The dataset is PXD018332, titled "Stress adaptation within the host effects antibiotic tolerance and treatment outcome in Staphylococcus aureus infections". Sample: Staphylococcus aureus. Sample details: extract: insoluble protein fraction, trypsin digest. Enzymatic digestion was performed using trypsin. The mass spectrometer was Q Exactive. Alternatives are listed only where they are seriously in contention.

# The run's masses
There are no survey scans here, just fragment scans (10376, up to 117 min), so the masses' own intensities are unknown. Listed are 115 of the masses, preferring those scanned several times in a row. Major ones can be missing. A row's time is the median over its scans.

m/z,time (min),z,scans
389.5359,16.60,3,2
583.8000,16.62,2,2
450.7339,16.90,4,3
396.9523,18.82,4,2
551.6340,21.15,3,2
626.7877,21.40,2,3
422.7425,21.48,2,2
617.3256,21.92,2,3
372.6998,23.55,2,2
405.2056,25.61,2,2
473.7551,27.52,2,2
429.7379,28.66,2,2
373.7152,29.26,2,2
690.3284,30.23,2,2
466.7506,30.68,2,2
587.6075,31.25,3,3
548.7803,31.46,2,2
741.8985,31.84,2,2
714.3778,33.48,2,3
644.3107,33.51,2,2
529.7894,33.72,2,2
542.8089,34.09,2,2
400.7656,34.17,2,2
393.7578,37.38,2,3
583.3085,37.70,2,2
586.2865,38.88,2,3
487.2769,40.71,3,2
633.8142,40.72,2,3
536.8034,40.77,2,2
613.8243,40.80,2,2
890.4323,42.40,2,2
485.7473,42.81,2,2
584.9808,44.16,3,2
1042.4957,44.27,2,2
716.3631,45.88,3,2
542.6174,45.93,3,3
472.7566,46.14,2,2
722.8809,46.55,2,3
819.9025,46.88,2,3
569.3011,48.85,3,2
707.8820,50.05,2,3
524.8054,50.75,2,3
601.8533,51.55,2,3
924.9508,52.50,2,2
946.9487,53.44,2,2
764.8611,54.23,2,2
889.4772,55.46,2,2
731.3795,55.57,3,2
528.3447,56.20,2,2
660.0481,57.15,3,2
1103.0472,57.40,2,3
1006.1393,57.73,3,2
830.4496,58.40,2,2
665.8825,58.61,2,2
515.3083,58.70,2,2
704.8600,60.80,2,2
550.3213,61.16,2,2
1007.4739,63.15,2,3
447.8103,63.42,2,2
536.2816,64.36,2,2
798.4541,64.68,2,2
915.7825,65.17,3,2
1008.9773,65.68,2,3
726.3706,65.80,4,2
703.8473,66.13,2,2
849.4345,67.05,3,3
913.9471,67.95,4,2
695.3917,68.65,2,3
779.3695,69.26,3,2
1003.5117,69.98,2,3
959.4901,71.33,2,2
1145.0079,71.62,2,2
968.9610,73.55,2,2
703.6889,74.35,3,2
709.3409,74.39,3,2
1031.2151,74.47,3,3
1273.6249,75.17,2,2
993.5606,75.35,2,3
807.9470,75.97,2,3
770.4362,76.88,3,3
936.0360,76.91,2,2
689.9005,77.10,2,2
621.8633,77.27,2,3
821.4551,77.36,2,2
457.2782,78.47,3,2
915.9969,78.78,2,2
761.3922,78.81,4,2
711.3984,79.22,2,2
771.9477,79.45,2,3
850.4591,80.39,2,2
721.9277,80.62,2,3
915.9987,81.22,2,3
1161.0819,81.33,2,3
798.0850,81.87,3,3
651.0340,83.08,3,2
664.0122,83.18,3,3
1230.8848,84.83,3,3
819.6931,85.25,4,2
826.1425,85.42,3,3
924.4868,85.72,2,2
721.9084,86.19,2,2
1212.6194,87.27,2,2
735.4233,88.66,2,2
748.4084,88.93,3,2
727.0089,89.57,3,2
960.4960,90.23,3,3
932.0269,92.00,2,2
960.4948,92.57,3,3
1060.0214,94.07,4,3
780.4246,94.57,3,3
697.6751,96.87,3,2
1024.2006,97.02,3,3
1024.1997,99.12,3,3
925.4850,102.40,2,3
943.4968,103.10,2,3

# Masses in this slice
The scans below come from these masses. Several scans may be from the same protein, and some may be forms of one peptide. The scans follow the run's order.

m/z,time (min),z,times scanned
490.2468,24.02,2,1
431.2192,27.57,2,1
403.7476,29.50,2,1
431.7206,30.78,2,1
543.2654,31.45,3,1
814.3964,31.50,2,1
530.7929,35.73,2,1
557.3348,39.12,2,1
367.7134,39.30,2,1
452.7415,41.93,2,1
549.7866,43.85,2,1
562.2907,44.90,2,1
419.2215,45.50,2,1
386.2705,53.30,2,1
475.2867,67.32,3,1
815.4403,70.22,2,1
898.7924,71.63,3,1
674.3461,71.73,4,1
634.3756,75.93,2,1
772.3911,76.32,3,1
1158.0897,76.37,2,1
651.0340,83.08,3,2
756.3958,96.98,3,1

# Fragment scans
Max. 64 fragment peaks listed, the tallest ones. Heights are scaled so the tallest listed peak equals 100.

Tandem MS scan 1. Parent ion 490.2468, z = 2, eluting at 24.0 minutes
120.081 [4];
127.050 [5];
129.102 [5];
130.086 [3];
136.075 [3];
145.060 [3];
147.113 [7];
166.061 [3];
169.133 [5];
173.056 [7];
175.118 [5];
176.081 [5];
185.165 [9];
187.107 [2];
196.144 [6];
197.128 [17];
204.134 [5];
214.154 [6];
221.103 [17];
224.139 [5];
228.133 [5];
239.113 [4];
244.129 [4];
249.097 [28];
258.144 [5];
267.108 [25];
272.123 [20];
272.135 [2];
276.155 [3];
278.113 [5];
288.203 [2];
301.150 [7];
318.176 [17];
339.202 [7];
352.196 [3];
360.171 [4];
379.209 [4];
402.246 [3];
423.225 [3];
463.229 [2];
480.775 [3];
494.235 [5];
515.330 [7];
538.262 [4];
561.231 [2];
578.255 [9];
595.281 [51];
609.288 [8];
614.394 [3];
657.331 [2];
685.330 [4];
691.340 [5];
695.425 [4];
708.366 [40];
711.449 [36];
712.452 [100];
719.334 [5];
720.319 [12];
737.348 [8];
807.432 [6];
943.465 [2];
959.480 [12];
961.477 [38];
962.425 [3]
Top hit: GDVINYNGK [99%]
Source protein: Ribonuclease J 2 (rnj2, Q99UJ7)
Peak identities: 129.102 y1-H2O | 130.086 y1-NH3 | 136.075 imm. Y | 145.060 a2 | 147.113 y1 | 173.056 b2 | 187.107 y2-NH3 | 204.134 y2 | 244.129 a3 | 272.123 b3 | 301.150 y3-NH3 | 318.176 y3 | 578.255 y5-NH3 | 595.281 y5 | 691.340 y6-NH3 | 708.366 y6 | 807.432 y7
Likely also present: EHPVLLNR, charge 2, m/z 489.28; its peaks: 175.118 y1 | 267.108 b2 | 402.246 y3 | 463.229 b4 | 515.330 y4 | 614.394 y5 | 711.449 y6

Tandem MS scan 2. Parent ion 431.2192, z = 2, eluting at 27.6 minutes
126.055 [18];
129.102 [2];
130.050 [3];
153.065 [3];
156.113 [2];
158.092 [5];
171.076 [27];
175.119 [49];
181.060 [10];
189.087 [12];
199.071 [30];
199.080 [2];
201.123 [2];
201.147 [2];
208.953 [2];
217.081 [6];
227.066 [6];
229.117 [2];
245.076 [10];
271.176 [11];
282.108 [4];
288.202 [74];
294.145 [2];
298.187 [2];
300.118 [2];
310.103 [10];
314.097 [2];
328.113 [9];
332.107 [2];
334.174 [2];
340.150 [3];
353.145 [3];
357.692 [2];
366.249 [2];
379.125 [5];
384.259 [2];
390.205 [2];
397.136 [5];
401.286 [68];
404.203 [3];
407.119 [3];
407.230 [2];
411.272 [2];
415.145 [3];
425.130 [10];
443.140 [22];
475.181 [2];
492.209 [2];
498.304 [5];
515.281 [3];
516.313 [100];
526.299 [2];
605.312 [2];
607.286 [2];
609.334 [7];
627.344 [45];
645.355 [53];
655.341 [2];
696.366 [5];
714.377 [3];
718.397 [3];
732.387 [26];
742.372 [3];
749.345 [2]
Top hit: ESEDLLR [99%]
Source protein: Ribonuclease J 2 (rnj2, Q99UJ7)
Peak identities: 158.092 y1-NH3 | 175.119 y1 | 189.087 a2 | 199.071 b2-H2O | 201.123 int. DL-CO | 217.081 b2 | 227.066 int. ED-H2O | 229.117 int. DL | 245.076 int. ED | 271.176 y2-NH3 | 288.202 y2 | 314.097 int. SED-H2O | 328.113 b3-H2O | 332.107 int. SED | 357.692 y6-H2O 2+ | 384.259 y3-NH3 | 401.286 y3 | 443.140 b4-H2O | 498.304 y4-H2O | 516.313 y4 | 627.344 y5-H2O | 645.355 y5 | 714.377 y6-H2O | 732.387 y6

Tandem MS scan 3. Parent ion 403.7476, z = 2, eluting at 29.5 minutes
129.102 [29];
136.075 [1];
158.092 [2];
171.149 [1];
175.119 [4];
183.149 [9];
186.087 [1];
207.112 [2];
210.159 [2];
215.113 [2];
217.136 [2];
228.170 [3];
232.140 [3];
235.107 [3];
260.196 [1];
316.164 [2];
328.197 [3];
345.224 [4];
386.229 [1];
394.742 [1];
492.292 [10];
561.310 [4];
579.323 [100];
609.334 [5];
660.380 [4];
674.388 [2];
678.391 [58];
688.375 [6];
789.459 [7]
Top hit: KVSFLGR [99%]
Source protein: Ribonuclease J 2 (rnj2, Q99UJ7)
Peak identities: 158.092 y1-NH3 | 175.119 y1 | 207.112 int. SF-CO | 210.159 b2-H2O | 215.113 y2-NH3 | 228.170 b2 | 232.140 y2 | 235.107 int. SF | 328.197 y3-NH3 | 345.224 y3 | 394.742 parent-H2O 2+ | 492.292 y4 | 561.310 y5-H2O | 579.323 y5 | 660.380 y6-H2O | 678.391 y6

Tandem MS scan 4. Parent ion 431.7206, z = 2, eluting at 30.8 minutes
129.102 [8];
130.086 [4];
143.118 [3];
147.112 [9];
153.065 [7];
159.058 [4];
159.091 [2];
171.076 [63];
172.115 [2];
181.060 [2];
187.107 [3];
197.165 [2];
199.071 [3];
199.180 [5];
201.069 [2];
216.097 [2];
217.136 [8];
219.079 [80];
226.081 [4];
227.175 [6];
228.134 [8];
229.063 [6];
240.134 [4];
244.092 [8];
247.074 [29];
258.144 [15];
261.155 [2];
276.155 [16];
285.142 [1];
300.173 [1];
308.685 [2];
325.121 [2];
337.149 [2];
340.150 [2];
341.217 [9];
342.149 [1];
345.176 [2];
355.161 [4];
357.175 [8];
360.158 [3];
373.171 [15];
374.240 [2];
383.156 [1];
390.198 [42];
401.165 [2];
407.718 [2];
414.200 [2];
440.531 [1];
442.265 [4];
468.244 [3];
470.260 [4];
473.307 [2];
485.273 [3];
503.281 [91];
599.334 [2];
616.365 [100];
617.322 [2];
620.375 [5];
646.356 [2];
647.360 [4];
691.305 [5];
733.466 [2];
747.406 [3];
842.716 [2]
Top hit: DMILNEK [99%]
Source protein: Ribonuclease J 2 (rnj2, Q99UJ7)
Peak identities: 129.102 y1-H2O | 130.086 y1-NH3 | 147.112 y1 | 199.180 int. IL-CO | 216.097 int. NE-CO | 219.079 a2 | 226.081 int. NE-H2O | 227.175 int. IL | 228.134 int. LN | 229.063 b2-H2O | 244.092 int. NE | 247.074 b2 | 258.144 y2-H2O | 276.155 y2 | 300.173 y5-NH3 2+ | 308.685 y5 2+ | 341.217 int. ILN | 342.149 b3-H2O | 357.175 int. LNE | 360.158 b3 | 373.171 y3-NH3 | 390.198 y3 | 470.260 int. ILNE | 485.273 y4-H2O | 503.281 y4 | 599.334 y5-NH3 | 616.365 y5 | 747.406 y6

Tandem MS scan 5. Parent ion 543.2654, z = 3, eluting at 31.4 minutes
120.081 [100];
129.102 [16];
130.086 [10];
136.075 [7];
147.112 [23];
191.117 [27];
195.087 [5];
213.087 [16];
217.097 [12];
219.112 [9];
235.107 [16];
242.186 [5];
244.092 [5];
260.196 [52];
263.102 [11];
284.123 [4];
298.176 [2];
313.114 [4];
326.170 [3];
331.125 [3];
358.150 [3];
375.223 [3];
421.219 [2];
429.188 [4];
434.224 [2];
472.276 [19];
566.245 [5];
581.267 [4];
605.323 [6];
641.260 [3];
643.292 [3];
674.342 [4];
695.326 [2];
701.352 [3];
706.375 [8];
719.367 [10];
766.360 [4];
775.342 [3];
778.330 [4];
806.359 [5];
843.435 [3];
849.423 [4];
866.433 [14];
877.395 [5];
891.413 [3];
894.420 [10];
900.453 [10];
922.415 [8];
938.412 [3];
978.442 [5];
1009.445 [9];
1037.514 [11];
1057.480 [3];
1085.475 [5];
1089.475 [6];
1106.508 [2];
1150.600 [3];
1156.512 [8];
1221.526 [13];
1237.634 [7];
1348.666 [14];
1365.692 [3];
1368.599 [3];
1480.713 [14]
Top hit: FDQSLHGHYAPDIK [65%] or FDQSLHGHYAPDLK [35%]
Source protein: Ribonuclease J 2 (rnj2, Q99UJ7)
Peak identities for the leading candidate: 120.081 imm. F | 129.102 y1-H2O | 130.086 y1-NH3 | 136.075 imm. Y | 147.112 y1 | 195.087 int. HG | 213.087 int. PD | 235.107 a2 | 242.186 y2-H2O | 244.092 int. DQ | 260.196 y2 | 263.102 b2 | 284.123 int. APD | 313.114 int. DQS-H2O | 326.170 int. PDI | 331.125 int. DQS | 358.150 int. GHY | 375.223 y3 | 429.188 int. GHYA | 472.276 y4 | 674.342 y12-H2O 2+ | 706.375 y6 | 843.435 y7 | 894.420 a8 | 900.453 y8 | 922.415 b8 | 1037.514 y9 | 1057.480 a9 | 1085.475 b9 | 1150.600 y10 | 1156.512 b10 | 1237.634 y11 | 1348.666 y12-NH3 | 1365.692 y12 | 1368.599 b12 | 1480.713 y13

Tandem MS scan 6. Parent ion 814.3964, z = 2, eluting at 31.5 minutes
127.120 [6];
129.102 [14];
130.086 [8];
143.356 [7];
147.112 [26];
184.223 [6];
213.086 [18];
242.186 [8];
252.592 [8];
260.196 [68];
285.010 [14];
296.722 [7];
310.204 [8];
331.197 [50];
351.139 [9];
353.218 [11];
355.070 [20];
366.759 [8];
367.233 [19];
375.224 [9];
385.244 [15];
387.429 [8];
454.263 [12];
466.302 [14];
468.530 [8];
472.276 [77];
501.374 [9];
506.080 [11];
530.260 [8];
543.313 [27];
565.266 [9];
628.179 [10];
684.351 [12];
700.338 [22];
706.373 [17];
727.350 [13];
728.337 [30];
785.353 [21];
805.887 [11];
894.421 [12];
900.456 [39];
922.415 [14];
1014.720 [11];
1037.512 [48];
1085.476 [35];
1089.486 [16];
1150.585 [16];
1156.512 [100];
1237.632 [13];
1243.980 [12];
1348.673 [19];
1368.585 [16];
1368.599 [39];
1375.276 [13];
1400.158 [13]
Top hit: FDQSLHGHYAPDIK [65%] or FDQSLHGHYAPDLK [35%]
Source protein: Ribonuclease J 2 (rnj2, Q99UJ7)
Peak identities for the leading candidate: 129.102 y1-H2O | 130.086 y1-NH3 | 147.112 y1 | 213.086 int. PD | 242.186 y2-H2O | 260.196 y2 | 375.224 y3 | 454.263 y4-H2O | 472.276 y4 | 543.313 y5 | 700.338 a6 | 706.373 y6 | 728.337 b6 | 785.353 b7 | 805.887 parent-NH3 2+ | 894.421 a8 | 900.456 y8 | 922.415 b8 | 1037.512 y9 | 1085.476 b9 | 1150.585 y10 | 1156.512 b10 | 1237.632 y11 | 1348.673 y12-NH3 | 1368.599 b12

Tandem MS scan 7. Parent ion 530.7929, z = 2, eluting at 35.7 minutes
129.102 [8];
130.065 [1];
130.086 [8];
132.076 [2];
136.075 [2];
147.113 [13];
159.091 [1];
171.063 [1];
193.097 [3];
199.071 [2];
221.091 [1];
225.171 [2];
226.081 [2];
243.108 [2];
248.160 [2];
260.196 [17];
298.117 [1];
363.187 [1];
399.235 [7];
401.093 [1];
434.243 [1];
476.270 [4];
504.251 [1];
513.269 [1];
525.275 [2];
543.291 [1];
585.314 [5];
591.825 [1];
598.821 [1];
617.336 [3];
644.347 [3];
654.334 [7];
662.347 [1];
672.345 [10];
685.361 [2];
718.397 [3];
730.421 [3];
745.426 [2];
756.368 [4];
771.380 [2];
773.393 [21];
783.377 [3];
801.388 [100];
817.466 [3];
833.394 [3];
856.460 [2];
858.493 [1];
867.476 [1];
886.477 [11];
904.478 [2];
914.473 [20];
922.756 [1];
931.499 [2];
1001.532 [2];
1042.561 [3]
Top hit: RIEWSEIK [99%]
Source protein: Ribonuclease J 2 (rnj2, Q99UJ7)
Peak identities: 129.102 y1-H2O | 130.086 y1-NH3 | 147.113 y1 | 159.091 imm. W | 260.196 y2 | 399.235 b3 | 476.270 y4 | 585.314 b4 | 644.347 a5 | 654.334 b5-H2O | 662.347 y5 | 672.345 b5 | 773.393 a6 | 783.377 b6-H2O | 801.388 b6 | 886.477 a7 | 904.478 y7 | 914.473 b7

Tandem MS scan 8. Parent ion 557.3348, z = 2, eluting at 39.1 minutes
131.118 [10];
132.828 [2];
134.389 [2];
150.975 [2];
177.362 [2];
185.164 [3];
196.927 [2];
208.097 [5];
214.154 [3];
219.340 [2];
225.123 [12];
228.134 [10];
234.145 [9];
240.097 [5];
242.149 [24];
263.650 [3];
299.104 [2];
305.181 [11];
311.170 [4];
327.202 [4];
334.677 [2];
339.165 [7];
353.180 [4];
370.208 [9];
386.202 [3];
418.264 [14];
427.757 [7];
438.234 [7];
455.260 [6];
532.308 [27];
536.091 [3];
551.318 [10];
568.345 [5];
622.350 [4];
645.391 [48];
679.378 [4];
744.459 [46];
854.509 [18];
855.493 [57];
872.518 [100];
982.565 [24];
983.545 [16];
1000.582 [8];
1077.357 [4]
Top hit: IQQVLNIASK [99%]
Source protein: Ribonuclease J 2 (rnj2, Q99UJ7)
Peak identities: 214.154 a2 | 225.123 b2-NH3 | 228.134 int. QV | 234.145 y2 | 242.149 b2 | 305.181 y3 | 327.202 int. VLN | 353.180 b3-NH3 | 370.208 b3 | 386.202 int. NIAS | 418.264 y4 | 427.757 y8-H2O 2+ | 455.260 int. QVLN | 532.308 y5 | 645.391 y6 | 679.378 b6-NH3 | 744.459 y7 | 854.509 y8-H2O | 855.493 y8-NH3 | 872.518 y8 | 982.565 y9-H2O | 983.545 y9-NH3 | 1000.582 y9

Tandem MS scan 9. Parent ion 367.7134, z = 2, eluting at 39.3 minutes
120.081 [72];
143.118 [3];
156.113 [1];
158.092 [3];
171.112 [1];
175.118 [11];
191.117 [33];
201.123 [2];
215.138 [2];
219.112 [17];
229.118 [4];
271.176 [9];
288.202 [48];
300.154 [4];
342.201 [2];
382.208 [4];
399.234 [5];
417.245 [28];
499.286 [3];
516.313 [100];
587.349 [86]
Top hit: no confident match

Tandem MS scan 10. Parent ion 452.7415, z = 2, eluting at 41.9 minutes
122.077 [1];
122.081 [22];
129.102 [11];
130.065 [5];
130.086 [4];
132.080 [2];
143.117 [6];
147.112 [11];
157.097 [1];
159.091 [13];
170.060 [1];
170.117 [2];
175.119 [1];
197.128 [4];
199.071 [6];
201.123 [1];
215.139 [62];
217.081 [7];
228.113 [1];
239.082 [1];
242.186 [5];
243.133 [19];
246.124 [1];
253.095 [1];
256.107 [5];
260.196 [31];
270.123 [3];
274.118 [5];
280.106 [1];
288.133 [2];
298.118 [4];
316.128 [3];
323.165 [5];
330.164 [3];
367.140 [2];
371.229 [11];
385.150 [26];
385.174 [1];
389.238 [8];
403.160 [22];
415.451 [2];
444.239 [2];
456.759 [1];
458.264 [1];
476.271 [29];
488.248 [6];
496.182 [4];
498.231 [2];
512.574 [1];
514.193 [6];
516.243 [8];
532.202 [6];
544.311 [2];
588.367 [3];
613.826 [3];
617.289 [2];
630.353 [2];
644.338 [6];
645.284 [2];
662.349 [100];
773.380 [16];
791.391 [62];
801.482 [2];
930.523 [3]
Relative to scan 7, this peptide measures about 156.10 Da lighter. The peaks in common include scan 7's y1, y2, y4 and y5. Moved by the same mass: that scan's b3 to 243.133 (b2 here), b5 to 516.243 (b4 here), b6 to 645.284 (b5 here).
Top hit: IEWSEIK [99%]
Source protein: Ribonuclease J 2 (rnj2, Q99UJ7)
Peak identities: 129.102 y1-H2O | 130.086 y1-NH3 | 147.112 y1 | 159.091 imm. W | 199.071 int. SE-H2O | 215.139 a2 | 217.081 int. SE | 242.186 y2-H2O | 243.133 b2 | 246.124 int. WS-CO | 256.107 int. WS-H2O | 260.196 y2 | 274.118 int. WS | 288.133 int. EW-CO | 298.118 int. EW-H2O | 316.128 int. EW | 323.165 y5-NH3 2+ | 330.164 int. SEI | 371.229 y3-H2O | 385.150 int. EWS-H2O | 389.238 y3 | 403.160 int. EWS | 458.264 y4-H2O | 476.271 y4 | 488.248 a4 | 498.231 b4-H2O | 516.243 b4 | 532.202 int. EWSE | 617.289 a5 | 644.338 y5-H2O | 645.284 b5 | 662.349 y5 | 773.380 y6-H2O | 791.391 y6

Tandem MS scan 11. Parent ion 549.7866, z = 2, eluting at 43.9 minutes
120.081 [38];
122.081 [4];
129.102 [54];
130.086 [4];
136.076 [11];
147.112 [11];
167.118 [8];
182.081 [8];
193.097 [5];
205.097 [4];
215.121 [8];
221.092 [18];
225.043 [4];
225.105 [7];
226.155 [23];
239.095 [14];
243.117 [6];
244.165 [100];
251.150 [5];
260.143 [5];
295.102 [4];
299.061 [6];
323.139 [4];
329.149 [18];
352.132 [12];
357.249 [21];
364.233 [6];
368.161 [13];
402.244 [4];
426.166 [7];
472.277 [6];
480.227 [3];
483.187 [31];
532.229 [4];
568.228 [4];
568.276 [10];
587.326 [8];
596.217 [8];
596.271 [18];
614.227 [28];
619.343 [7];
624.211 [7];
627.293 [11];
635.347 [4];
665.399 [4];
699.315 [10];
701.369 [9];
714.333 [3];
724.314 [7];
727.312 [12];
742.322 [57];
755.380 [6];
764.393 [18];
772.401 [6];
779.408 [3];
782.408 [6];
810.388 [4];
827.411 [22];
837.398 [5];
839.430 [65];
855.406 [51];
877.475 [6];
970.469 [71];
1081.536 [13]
Top hit: KMGYFDIPK [99%]
Source protein: Ribonuclease J 2 (rnj2, Q99UJ7)
Peak identities: 120.081 imm. F | 129.102 y1-H2O | 130.086 y1-NH3 | 136.076 imm. Y | 147.112 y1 | 193.097 int. GY-CO | 221.092 int. GY | 226.155 y2-H2O | 243.117 b2-NH3 | 244.165 y2 | 260.143 b2 | 352.132 int. MGY | 357.249 y3 | 368.161 int. GYF | 426.166 int. YFD | 472.277 y4 | 480.227 b4 | 483.187 int. GYFD | 619.343 y5 | 627.293 b5 | 724.314 b6-H2O | 742.322 b6 | 764.393 y6-H2O | 782.408 y6 | 827.411 a7 | 837.398 b7-H2O | 839.430 y7 | 855.406 b7 | 970.469 y8

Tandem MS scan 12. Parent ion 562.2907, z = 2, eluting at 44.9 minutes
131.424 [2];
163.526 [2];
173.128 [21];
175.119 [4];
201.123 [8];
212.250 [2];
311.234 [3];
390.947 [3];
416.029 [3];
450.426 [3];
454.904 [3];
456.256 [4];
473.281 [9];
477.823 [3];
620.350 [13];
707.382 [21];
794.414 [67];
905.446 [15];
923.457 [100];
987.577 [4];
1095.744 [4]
Top hit: SLESSFNIAR [99%]
Source protein: Ribonuclease J 2 (rnj2, Q99UJ7)
Peak identities: 173.128 a2 | 175.119 y1 | 201.123 b2 | 456.256 y4-NH3 | 473.281 y4 | 620.350 y5 | 707.382 y6 | 794.414 y7 | 905.446 y8-H2O | 923.457 y8

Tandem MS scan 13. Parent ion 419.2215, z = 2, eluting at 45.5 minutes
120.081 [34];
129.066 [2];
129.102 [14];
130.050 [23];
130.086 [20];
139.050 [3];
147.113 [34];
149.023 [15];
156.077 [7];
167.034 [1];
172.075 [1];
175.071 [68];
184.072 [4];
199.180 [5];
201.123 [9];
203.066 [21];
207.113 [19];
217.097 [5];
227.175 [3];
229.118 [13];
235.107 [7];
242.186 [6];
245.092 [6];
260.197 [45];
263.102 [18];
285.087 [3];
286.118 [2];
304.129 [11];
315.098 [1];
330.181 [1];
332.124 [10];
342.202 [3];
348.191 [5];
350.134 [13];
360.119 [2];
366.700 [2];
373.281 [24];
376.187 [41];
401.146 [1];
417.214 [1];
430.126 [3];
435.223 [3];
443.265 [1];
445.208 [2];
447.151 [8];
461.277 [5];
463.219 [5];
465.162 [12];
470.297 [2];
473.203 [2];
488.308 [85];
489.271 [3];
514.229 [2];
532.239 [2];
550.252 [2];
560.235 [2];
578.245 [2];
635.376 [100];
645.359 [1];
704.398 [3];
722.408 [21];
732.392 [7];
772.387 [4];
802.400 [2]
Top hit: GYELDIK [30%] or EGYIDIK [15%]
Peak identities for the leading candidate: 129.102 y1-H2O | 130.086 y1-NH3 | 147.113 y1 | 242.186 y2-H2O | 260.197 y2 | 332.124 b3-H2O | 342.202 int. LDI | 350.134 b3 | 435.223 a4 | 445.208 b4-H2O | 463.219 b4 | 470.297 y4-H2O | 488.308 y4 | 550.252 a5 | 560.235 b5-H2O | 578.245 b5

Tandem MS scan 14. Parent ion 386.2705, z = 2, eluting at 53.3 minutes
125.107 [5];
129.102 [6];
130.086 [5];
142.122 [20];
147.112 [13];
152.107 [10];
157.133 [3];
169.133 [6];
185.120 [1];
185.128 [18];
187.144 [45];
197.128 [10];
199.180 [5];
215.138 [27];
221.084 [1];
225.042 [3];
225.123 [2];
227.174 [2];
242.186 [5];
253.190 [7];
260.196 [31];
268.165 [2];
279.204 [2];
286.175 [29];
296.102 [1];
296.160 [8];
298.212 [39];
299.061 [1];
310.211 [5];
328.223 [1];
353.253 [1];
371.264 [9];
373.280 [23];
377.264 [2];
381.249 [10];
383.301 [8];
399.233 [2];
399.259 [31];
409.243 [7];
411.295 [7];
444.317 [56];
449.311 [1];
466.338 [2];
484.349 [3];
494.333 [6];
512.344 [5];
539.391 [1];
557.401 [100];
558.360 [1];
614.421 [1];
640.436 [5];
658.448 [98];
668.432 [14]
Top hit: LTIALIK [99%]
Source protein: Ribonuclease J 2 (rnj2, Q99UJ7)
Peak identities: 129.102 y1-H2O | 130.086 y1-NH3 | 147.112 y1 | 157.133 int. IA-CO | 185.128 int. IA | 187.144 a2 | 197.128 b2-H2O | 199.180 int. LI-CO | 215.138 b2 | 227.174 int. LI | 242.186 y2-H2O | 260.196 y2 | 268.165 int. TIA-H2O | 279.204 y5 2+ | 286.175 int. TIA | 298.212 int. IAL | 310.211 b3-H2O | 328.223 b3 | 371.264 a4 | 373.280 y3 | 377.264 parent-H2O 2+ | 381.249 b4-H2O | 399.259 b4 | 411.295 int. IALI | 444.317 y4 | 484.349 a5 | 494.333 b5-H2O | 512.344 b5 | 557.401 y5 | 640.436 y6-H2O | 658.448 y6

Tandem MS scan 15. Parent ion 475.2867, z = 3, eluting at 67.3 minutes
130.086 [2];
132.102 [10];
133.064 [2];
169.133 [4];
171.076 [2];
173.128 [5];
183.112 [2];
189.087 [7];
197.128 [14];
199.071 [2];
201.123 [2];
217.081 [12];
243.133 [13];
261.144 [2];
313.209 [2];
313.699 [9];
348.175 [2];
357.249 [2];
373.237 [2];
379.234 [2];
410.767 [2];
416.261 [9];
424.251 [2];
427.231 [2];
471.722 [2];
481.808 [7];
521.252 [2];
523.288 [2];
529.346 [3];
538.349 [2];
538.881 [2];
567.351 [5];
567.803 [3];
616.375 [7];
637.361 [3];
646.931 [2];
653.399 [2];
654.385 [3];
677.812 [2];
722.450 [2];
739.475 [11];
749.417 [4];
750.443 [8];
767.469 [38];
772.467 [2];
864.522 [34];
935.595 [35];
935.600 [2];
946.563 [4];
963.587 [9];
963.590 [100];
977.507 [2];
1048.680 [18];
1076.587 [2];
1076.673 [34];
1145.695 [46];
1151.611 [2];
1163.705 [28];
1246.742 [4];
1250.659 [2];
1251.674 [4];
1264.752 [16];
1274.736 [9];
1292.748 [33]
Top hit: RRPMIIPVISEI [99%]
Source protein: Ribonuclease J 2 (rnj2, Q99UJ7)
Peak identities: 132.102 y1 | 169.133 int. PV-CO | 173.128 int. IS-CO | 183.112 int. IS-H2O | 189.087 int. SE-CO | 197.128 int. PV | 199.071 int. SE-H2O | 201.123 int. IS | 217.081 int. SE | 243.133 y2-H2O | 261.144 y2 | 313.209 b2 | 348.175 y3 | 424.251 b7-NH3 2+ | 523.288 b4-H2O | 637.361 b5-NH3 | 654.385 b5 | 739.475 a6 | 750.443 b6-NH3 | 767.469 b6 | 864.522 b7 | 935.595 a8 | 946.563 b8-NH3 | 963.590 b8 | 1048.680 a9 | 1076.673 b9 | 1145.695 b10-H2O | 1163.705 b10 | 1264.752 a11 | 1274.736 b11-H2O | 1292.748 b11

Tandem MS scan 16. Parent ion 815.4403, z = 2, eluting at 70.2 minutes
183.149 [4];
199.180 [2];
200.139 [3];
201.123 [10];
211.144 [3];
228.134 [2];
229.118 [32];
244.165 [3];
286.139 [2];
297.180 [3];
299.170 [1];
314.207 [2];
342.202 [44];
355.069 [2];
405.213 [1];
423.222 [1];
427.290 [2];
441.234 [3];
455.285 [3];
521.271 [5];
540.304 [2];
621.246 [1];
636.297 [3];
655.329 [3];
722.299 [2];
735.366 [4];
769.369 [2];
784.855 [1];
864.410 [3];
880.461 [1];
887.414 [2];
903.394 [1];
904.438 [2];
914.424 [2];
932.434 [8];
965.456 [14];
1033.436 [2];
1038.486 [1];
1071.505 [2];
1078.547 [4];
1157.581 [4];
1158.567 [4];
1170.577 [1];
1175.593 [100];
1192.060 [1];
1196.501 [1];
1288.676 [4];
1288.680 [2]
Top hit: DLLIPITEVDNYPK [99%]
Source protein: Ribonuclease J 2 (rnj2, Q99UJ7)
Peak identities: 183.149 int. IP-CO | 201.123 a2 | 211.144 int. IP | 229.118 b2 | 244.165 y2 | 314.207 a3 | 342.202 b3 | 427.290 a4 | 441.234 int. PITE | 455.285 b4 | 521.271 y4 | 540.304 int. PITEV | 636.297 y5 | 655.329 int. PITEVD | 735.366 y6 | 864.410 y7 | 965.456 y8 | 1078.547 y9 | 1157.581 y10-H2O | 1158.567 y10-NH3 | 1175.593 y10 | 1288.680 y11

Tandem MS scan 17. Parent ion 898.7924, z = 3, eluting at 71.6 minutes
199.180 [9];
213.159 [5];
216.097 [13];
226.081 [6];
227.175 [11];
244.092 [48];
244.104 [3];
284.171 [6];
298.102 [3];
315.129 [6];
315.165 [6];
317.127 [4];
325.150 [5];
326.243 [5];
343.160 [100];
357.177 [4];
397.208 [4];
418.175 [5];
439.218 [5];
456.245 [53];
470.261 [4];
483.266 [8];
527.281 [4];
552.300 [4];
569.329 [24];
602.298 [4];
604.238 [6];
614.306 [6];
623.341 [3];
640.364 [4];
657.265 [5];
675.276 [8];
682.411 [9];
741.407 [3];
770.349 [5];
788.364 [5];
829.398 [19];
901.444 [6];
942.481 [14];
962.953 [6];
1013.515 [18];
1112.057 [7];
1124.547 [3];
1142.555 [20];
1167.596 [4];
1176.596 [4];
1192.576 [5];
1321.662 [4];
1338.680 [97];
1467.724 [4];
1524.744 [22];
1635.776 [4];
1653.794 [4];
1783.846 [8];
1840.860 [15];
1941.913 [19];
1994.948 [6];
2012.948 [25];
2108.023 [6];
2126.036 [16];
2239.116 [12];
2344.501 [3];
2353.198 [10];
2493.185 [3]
Top hit: NEVIIIATGMQGEPVEALSQMAQHK [99%]
Source protein: Ribonuclease J 2 (rnj2, Q99UJ7)
Peak identities: 199.180 int. II-CO | 213.159 int. VI | 216.097 a2 | 226.081 b2-H2O | 227.175 int. II | 244.092 b2 | 284.171 y2 | 315.129 int. QGE | 315.165 a3 | 317.127 int. GMQ | 325.150 b3-H2O | 326.243 int. VII | 343.160 b3 | 397.208 int. PVEA | 418.175 int. TGMQ | 439.218 b4-NH3 | 456.245 b4 | 483.266 y4 | 552.300 b5-NH3 | 569.329 b5 | 614.306 y5 | 682.411 b6 | 829.398 y7 | 942.481 y8 | 962.953 y18-NH3 2+ | 1013.515 y9 | 1124.547 y10-H2O | 1142.555 y10 | 1167.596 y22-H2O 2+ | 1176.596 y22 2+ | 1321.662 y12-NH3 | 1338.680 y12 | 1467.724 y13 | 1524.744 y14 | 1635.776 y15-NH3 | 1783.846 y16 | 1840.860 y17 | 1941.913 y18 | 1994.948 y19-H2O | 2012.948 y19 | 2108.023 y20-H2O | 2126.036 y20 | 2239.116 y21

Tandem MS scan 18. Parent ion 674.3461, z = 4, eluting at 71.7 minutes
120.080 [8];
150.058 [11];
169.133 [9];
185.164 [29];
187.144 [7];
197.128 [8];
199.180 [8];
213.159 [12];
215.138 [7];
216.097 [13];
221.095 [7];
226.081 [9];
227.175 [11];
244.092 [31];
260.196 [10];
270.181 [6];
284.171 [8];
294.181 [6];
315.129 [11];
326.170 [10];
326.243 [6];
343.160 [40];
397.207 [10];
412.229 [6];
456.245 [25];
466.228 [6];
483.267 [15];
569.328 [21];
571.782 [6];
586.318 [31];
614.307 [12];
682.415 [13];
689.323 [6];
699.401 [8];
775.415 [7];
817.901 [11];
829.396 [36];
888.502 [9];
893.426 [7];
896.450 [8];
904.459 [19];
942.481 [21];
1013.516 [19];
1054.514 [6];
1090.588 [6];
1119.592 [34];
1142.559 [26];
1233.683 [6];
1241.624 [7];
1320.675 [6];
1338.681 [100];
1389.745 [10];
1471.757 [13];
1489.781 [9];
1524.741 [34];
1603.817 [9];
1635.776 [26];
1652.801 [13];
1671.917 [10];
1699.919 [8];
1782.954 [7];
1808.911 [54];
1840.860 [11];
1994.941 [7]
The same neutral mass as scan 17, in a different charge state and at about the same time. Recurring here: that scan's y5, y7, y8, y9, y10, y12, y14 and y17.
Top hit: NEVIIIATGMQGEPVEALSQMAQHK [99%]
Source protein: Ribonuclease J 2 (rnj2, Q99UJ7)
Peak identities: 169.133 int. PV-CO | 197.128 int. PV | 199.180 int. II-CO | 216.097 a2 | 226.081 b2-H2O | 227.175 int. II | 244.092 b2 | 284.171 y2 | 315.129 int. QGE | 326.170 int. EPV | 326.243 int. VII | 343.160 b3 | 397.207 int. PVEA | 412.229 y3 | 456.245 b4 | 483.267 y4 | 569.328 b5 | 571.782 y10 2+ | 614.307 y5 | 682.415 b6 | 817.901 y15-H2O 2+ | 829.396 y7 | 942.481 y8 | 1013.516 y9 | 1054.514 y20-H2O 2+ | 1142.559 y10 | 1241.624 y11 | 1320.675 y12-H2O | 1338.681 y12 | 1524.741 y14 | 1635.776 y15-NH3 | 1652.801 y15 | 1840.860 y17 | 1994.941 y19-H2O
Likely also present: VIGFENQLPWHLPNDLK, charge 3, m/z 674.03; its peaks: 213.159 b2 | 260.196 y2 | 270.181 b3 | 586.318 y5 | 699.401 y6 | 1119.592 y9 | 1603.817 y13

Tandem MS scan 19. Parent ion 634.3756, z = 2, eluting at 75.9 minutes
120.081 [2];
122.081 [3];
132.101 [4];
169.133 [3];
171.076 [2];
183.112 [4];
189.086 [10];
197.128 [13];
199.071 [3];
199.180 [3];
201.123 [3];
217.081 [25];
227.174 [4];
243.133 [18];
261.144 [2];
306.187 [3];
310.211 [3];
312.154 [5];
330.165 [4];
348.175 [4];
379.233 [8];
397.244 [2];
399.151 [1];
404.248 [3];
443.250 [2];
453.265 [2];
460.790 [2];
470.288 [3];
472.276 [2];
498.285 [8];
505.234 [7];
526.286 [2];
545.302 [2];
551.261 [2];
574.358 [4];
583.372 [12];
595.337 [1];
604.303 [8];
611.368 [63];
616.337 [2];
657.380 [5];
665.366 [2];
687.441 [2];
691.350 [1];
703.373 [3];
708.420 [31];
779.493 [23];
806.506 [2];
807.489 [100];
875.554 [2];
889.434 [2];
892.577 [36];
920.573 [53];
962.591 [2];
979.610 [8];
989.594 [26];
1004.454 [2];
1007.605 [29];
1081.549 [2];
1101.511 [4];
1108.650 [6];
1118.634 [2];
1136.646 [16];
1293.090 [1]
Against scan 15, the neutral mass is about 156.10 Da lighter. Recurring here: scan 15's y1, y2 and y3. Moved by the same mass: that scan's b5 to 498.285 (b4 here), b6 to 611.368 (b5 here), b7 to 708.420 (b6 here), b8 to 807.489 (b7 here), b9 to 920.573 (b8 here).
Top hit: RPMIIPVISEI [99%]
Source protein: Ribonuclease J 2 (rnj2, Q99UJ7)
Peak identities: 132.101 y1 | 169.133 int. PV-CO | 183.112 int. IS-H2O | 189.086 int. SE-CO | 197.128 int. PV | 199.071 int. SE-H2O | 199.180 int. II-CO | 201.123 int. IS | 217.081 int. SE | 227.174 int. II | 243.133 y2-H2O | 261.144 y2 | 306.187 b5 2+ | 310.211 int. IPV | 330.165 y3-H2O | 348.175 y3 | 397.244 int. PVIS | 404.248 b7 2+ | 443.250 y4-H2O | 460.790 b8 2+ | 470.288 a4 | 498.285 b4 | 526.286 int. PVISE | 583.372 a5 | 611.368 b5 | 657.380 y6 | 708.420 b6 | 779.493 a7 | 807.489 b7 | 892.577 a8 | 920.573 b8 | 979.610 a9 | 989.594 b9-H2O | 1007.605 b9 | 1108.650 a10 | 1118.634 b10-H2O | 1136.646 b10

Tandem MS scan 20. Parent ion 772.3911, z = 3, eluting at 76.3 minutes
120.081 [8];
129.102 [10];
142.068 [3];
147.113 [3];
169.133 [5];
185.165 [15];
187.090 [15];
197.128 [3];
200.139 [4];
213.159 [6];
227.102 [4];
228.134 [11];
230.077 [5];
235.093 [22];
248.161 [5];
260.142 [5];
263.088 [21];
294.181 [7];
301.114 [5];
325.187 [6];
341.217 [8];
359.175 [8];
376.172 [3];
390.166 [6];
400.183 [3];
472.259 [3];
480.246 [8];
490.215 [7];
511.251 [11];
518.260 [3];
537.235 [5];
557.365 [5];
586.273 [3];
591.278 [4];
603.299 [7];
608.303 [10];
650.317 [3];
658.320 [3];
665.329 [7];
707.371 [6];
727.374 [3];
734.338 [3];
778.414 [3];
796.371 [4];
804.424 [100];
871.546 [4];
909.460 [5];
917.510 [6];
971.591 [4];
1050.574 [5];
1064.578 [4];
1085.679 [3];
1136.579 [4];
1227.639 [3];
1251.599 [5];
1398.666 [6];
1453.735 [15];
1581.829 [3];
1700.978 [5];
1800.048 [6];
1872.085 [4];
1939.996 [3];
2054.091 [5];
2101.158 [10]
Top hit: MMINIMKPEYFIPVQGEFK [99%]
Source protein: Ribonuclease J 2 (rnj2, Q99UJ7)
Peak identities: 120.081 imm. F | 129.102 y1-H2O | 147.113 y1 | 169.133 int. PV-CO | 197.128 int. PV | 200.139 int. IN-CO | 227.102 int. PE | 228.134 int. IN | 235.093 a2 | 260.142 int. MK | 263.088 b2 | 294.181 y2 | 325.187 int. PVQ | 341.217 int. INI | 359.175 int. MIN | 376.172 b3 | 390.166 int. PEY | 472.259 int. MINI | 480.246 y4 | 490.215 b4 | 511.251 int. PVQGE | 518.260 int. KPEY | 537.235 int. PEYF | 586.273 b5-NH3 | 591.278 y5-NH3 | 603.299 b5 | 608.303 y5 | 650.317 int. PEYFI | 658.320 int. PVQGEF | 707.371 y6 | 727.374 y12 2+ | 734.338 b6 | 804.424 y7 | 909.460 b15-H2O 2+ | 917.510 y8 | 1064.578 y9 | 1227.639 y10 | 1251.599 b10 | 1398.666 b11 | 1453.735 y12 | 1581.829 y13 | 1939.996 y16

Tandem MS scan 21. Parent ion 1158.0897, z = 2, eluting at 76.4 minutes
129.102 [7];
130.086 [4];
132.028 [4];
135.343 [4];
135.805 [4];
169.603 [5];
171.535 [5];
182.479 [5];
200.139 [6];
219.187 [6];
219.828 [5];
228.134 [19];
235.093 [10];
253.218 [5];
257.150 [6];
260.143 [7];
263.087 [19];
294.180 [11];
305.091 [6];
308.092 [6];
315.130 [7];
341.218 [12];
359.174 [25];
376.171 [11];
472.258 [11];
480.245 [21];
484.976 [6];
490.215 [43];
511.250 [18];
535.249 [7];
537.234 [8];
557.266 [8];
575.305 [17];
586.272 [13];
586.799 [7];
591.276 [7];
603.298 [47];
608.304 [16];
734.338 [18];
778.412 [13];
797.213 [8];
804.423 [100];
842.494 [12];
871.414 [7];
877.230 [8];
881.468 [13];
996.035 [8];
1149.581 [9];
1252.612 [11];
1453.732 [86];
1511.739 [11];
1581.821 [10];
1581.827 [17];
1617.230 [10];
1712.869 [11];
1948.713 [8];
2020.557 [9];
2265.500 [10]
Same neutral mass as scan 20, at another charge and at about the same time. Shared peaks include scan 20's b5, b6, y2, y4, y5, y7, y12 and y13.
Top hit: MMINIMKPEYFIPVQGEFK [99%]
Source protein: Ribonuclease J 2 (rnj2, Q99UJ7)
Peak identities: 129.102 y1-H2O | 130.086 y1-NH3 | 200.139 int. IN-CO | 228.134 int. IN | 235.093 a2 | 260.143 int. MK | 263.087 b2 | 294.180 y2 | 315.130 int. QGE | 341.218 int. INI | 359.174 int. MIN | 376.171 b3 | 472.258 int. MINI | 480.245 y4 | 490.215 b4 | 511.250 int. PVQGE | 537.234 int. PEYF | 575.305 a5 | 586.272 b5-NH3 | 591.276 y5-NH3 | 603.298 b5 | 608.304 y5 | 734.338 b6 | 804.423 y7 | 1453.732 y12 | 1511.739 b12 | 1581.827 y13 | 1712.869 y14

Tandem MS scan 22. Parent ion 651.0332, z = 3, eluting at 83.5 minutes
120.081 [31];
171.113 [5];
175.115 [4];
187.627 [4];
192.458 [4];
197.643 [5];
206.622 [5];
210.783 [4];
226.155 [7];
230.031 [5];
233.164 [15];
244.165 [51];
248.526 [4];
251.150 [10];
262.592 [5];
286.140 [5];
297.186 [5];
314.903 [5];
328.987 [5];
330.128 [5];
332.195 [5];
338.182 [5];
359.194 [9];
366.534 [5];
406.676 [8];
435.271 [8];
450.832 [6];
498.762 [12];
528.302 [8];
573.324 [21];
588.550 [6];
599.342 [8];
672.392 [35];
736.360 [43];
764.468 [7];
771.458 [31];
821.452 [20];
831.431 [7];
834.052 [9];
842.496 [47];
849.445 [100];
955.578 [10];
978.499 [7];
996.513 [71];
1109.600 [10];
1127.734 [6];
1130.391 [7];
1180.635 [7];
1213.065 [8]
Top hit: HLLAEDGIFIAVVTLDPK [99%]
Source protein: Ribonuclease J 2 (rnj2, Q99UJ7)
Peak identities: 120.081 imm. F | 171.113 int. GI | 226.155 y2-H2O | 244.165 y2 | 251.150 b2 | 286.140 int. DGI | 332.195 int. FIA | 359.194 y3 | 435.271 b4 | 498.762 b9 2+ | 573.324 y5 | 672.392 y6 | 736.360 b7 | 771.458 y7 | 821.452 a8 | 831.431 b8-H2O | 842.496 y8 | 849.445 b8 | 955.578 y9 | 978.499 b9-H2O | 996.513 b9 | 1109.600 b10 | 1180.635 b11

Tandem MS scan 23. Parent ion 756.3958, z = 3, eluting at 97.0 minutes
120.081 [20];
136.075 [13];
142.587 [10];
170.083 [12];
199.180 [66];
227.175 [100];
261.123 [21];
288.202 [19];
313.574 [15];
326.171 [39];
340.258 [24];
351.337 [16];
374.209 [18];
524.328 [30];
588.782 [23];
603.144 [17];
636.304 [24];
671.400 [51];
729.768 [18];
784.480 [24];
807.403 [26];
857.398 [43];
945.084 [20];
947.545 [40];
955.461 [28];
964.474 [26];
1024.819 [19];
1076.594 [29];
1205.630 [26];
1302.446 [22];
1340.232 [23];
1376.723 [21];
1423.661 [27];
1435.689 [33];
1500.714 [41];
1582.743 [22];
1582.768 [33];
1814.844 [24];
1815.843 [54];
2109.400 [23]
Top hit: ILILTMFDDEEYLFHVLR [99%]
Source protein: Oxygen regulatory protein NreC (nreC, Q99RN8)
Peak identities: 120.081 imm. F | 136.075 imm. Y | 199.180 a2 | 227.175 b2 | 288.202 y2 | 340.258 b3 | 524.328 y4 | 671.400 y5 | 784.480 y6 | 857.398 y13 2+ | 955.461 y15-H2O 2+ | 964.474 y15 2+ | 1076.594 y8 | 1205.630 y9 | 1435.689 y11 | 1582.743 y12 | 1814.844 y14

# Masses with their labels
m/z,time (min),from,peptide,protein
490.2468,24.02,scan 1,GDVINYNGK,rnj2
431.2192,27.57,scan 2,ESEDLLR,rnj2
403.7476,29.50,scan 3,KVSFLGR,rnj2
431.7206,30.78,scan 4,DMILNEK,rnj2
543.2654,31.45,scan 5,FDQSLHGHYAPDIK (I or L uncertain),rnj2
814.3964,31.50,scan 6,FDQSLHGHYAPDIK (I or L uncertain),rnj2
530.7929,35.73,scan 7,RIEWSEIK,rnj2
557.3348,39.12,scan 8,IQQVLNIASK,rnj2
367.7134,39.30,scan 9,no label,-
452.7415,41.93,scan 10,IEWSEIK,rnj2
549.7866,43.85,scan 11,KMGYFDIPK,rnj2
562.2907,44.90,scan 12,SLESSFNIAR,rnj2
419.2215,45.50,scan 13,GYELDIK (only a guess),-
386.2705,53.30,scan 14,LTIALIK,rnj2
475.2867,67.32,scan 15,RRPMIIPVISEI,rnj2
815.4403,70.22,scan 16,DLLIPITEVDNYPK,rnj2
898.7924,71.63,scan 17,NEVIIIATGMQGEPVEALSQMAQHK,rnj2
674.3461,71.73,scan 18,NEVIIIATGMQGEPVEALSQMAQHK,rnj2
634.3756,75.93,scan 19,RPMIIPVISEI,rnj2
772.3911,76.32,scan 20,MMINIMKPEYFIPVQGEFK,rnj2
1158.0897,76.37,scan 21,MMINIMKPEYFIPVQGEFK,rnj2
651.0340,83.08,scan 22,HLLAEDGIFIAVVTLDPK,rnj2
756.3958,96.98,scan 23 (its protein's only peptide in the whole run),ILILTMFDDEEYLFHVLR,nreC (rests on one peptide)

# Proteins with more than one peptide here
- Scans 1, 2, 3, 4, 5, 6, 7, 8, 10, 11, 12, 14, 15, 16, 17, 18, 19, 20, 21 and 22: 17 peptides of Ribonuclease J 2 (rnj2, Q99UJ7). These scans cover residues 101-107, 169-182, 241-250, 254-318, 378-396, 421-436, 461-478, 498-504, 522-529 and 546-557 of its 557 residues.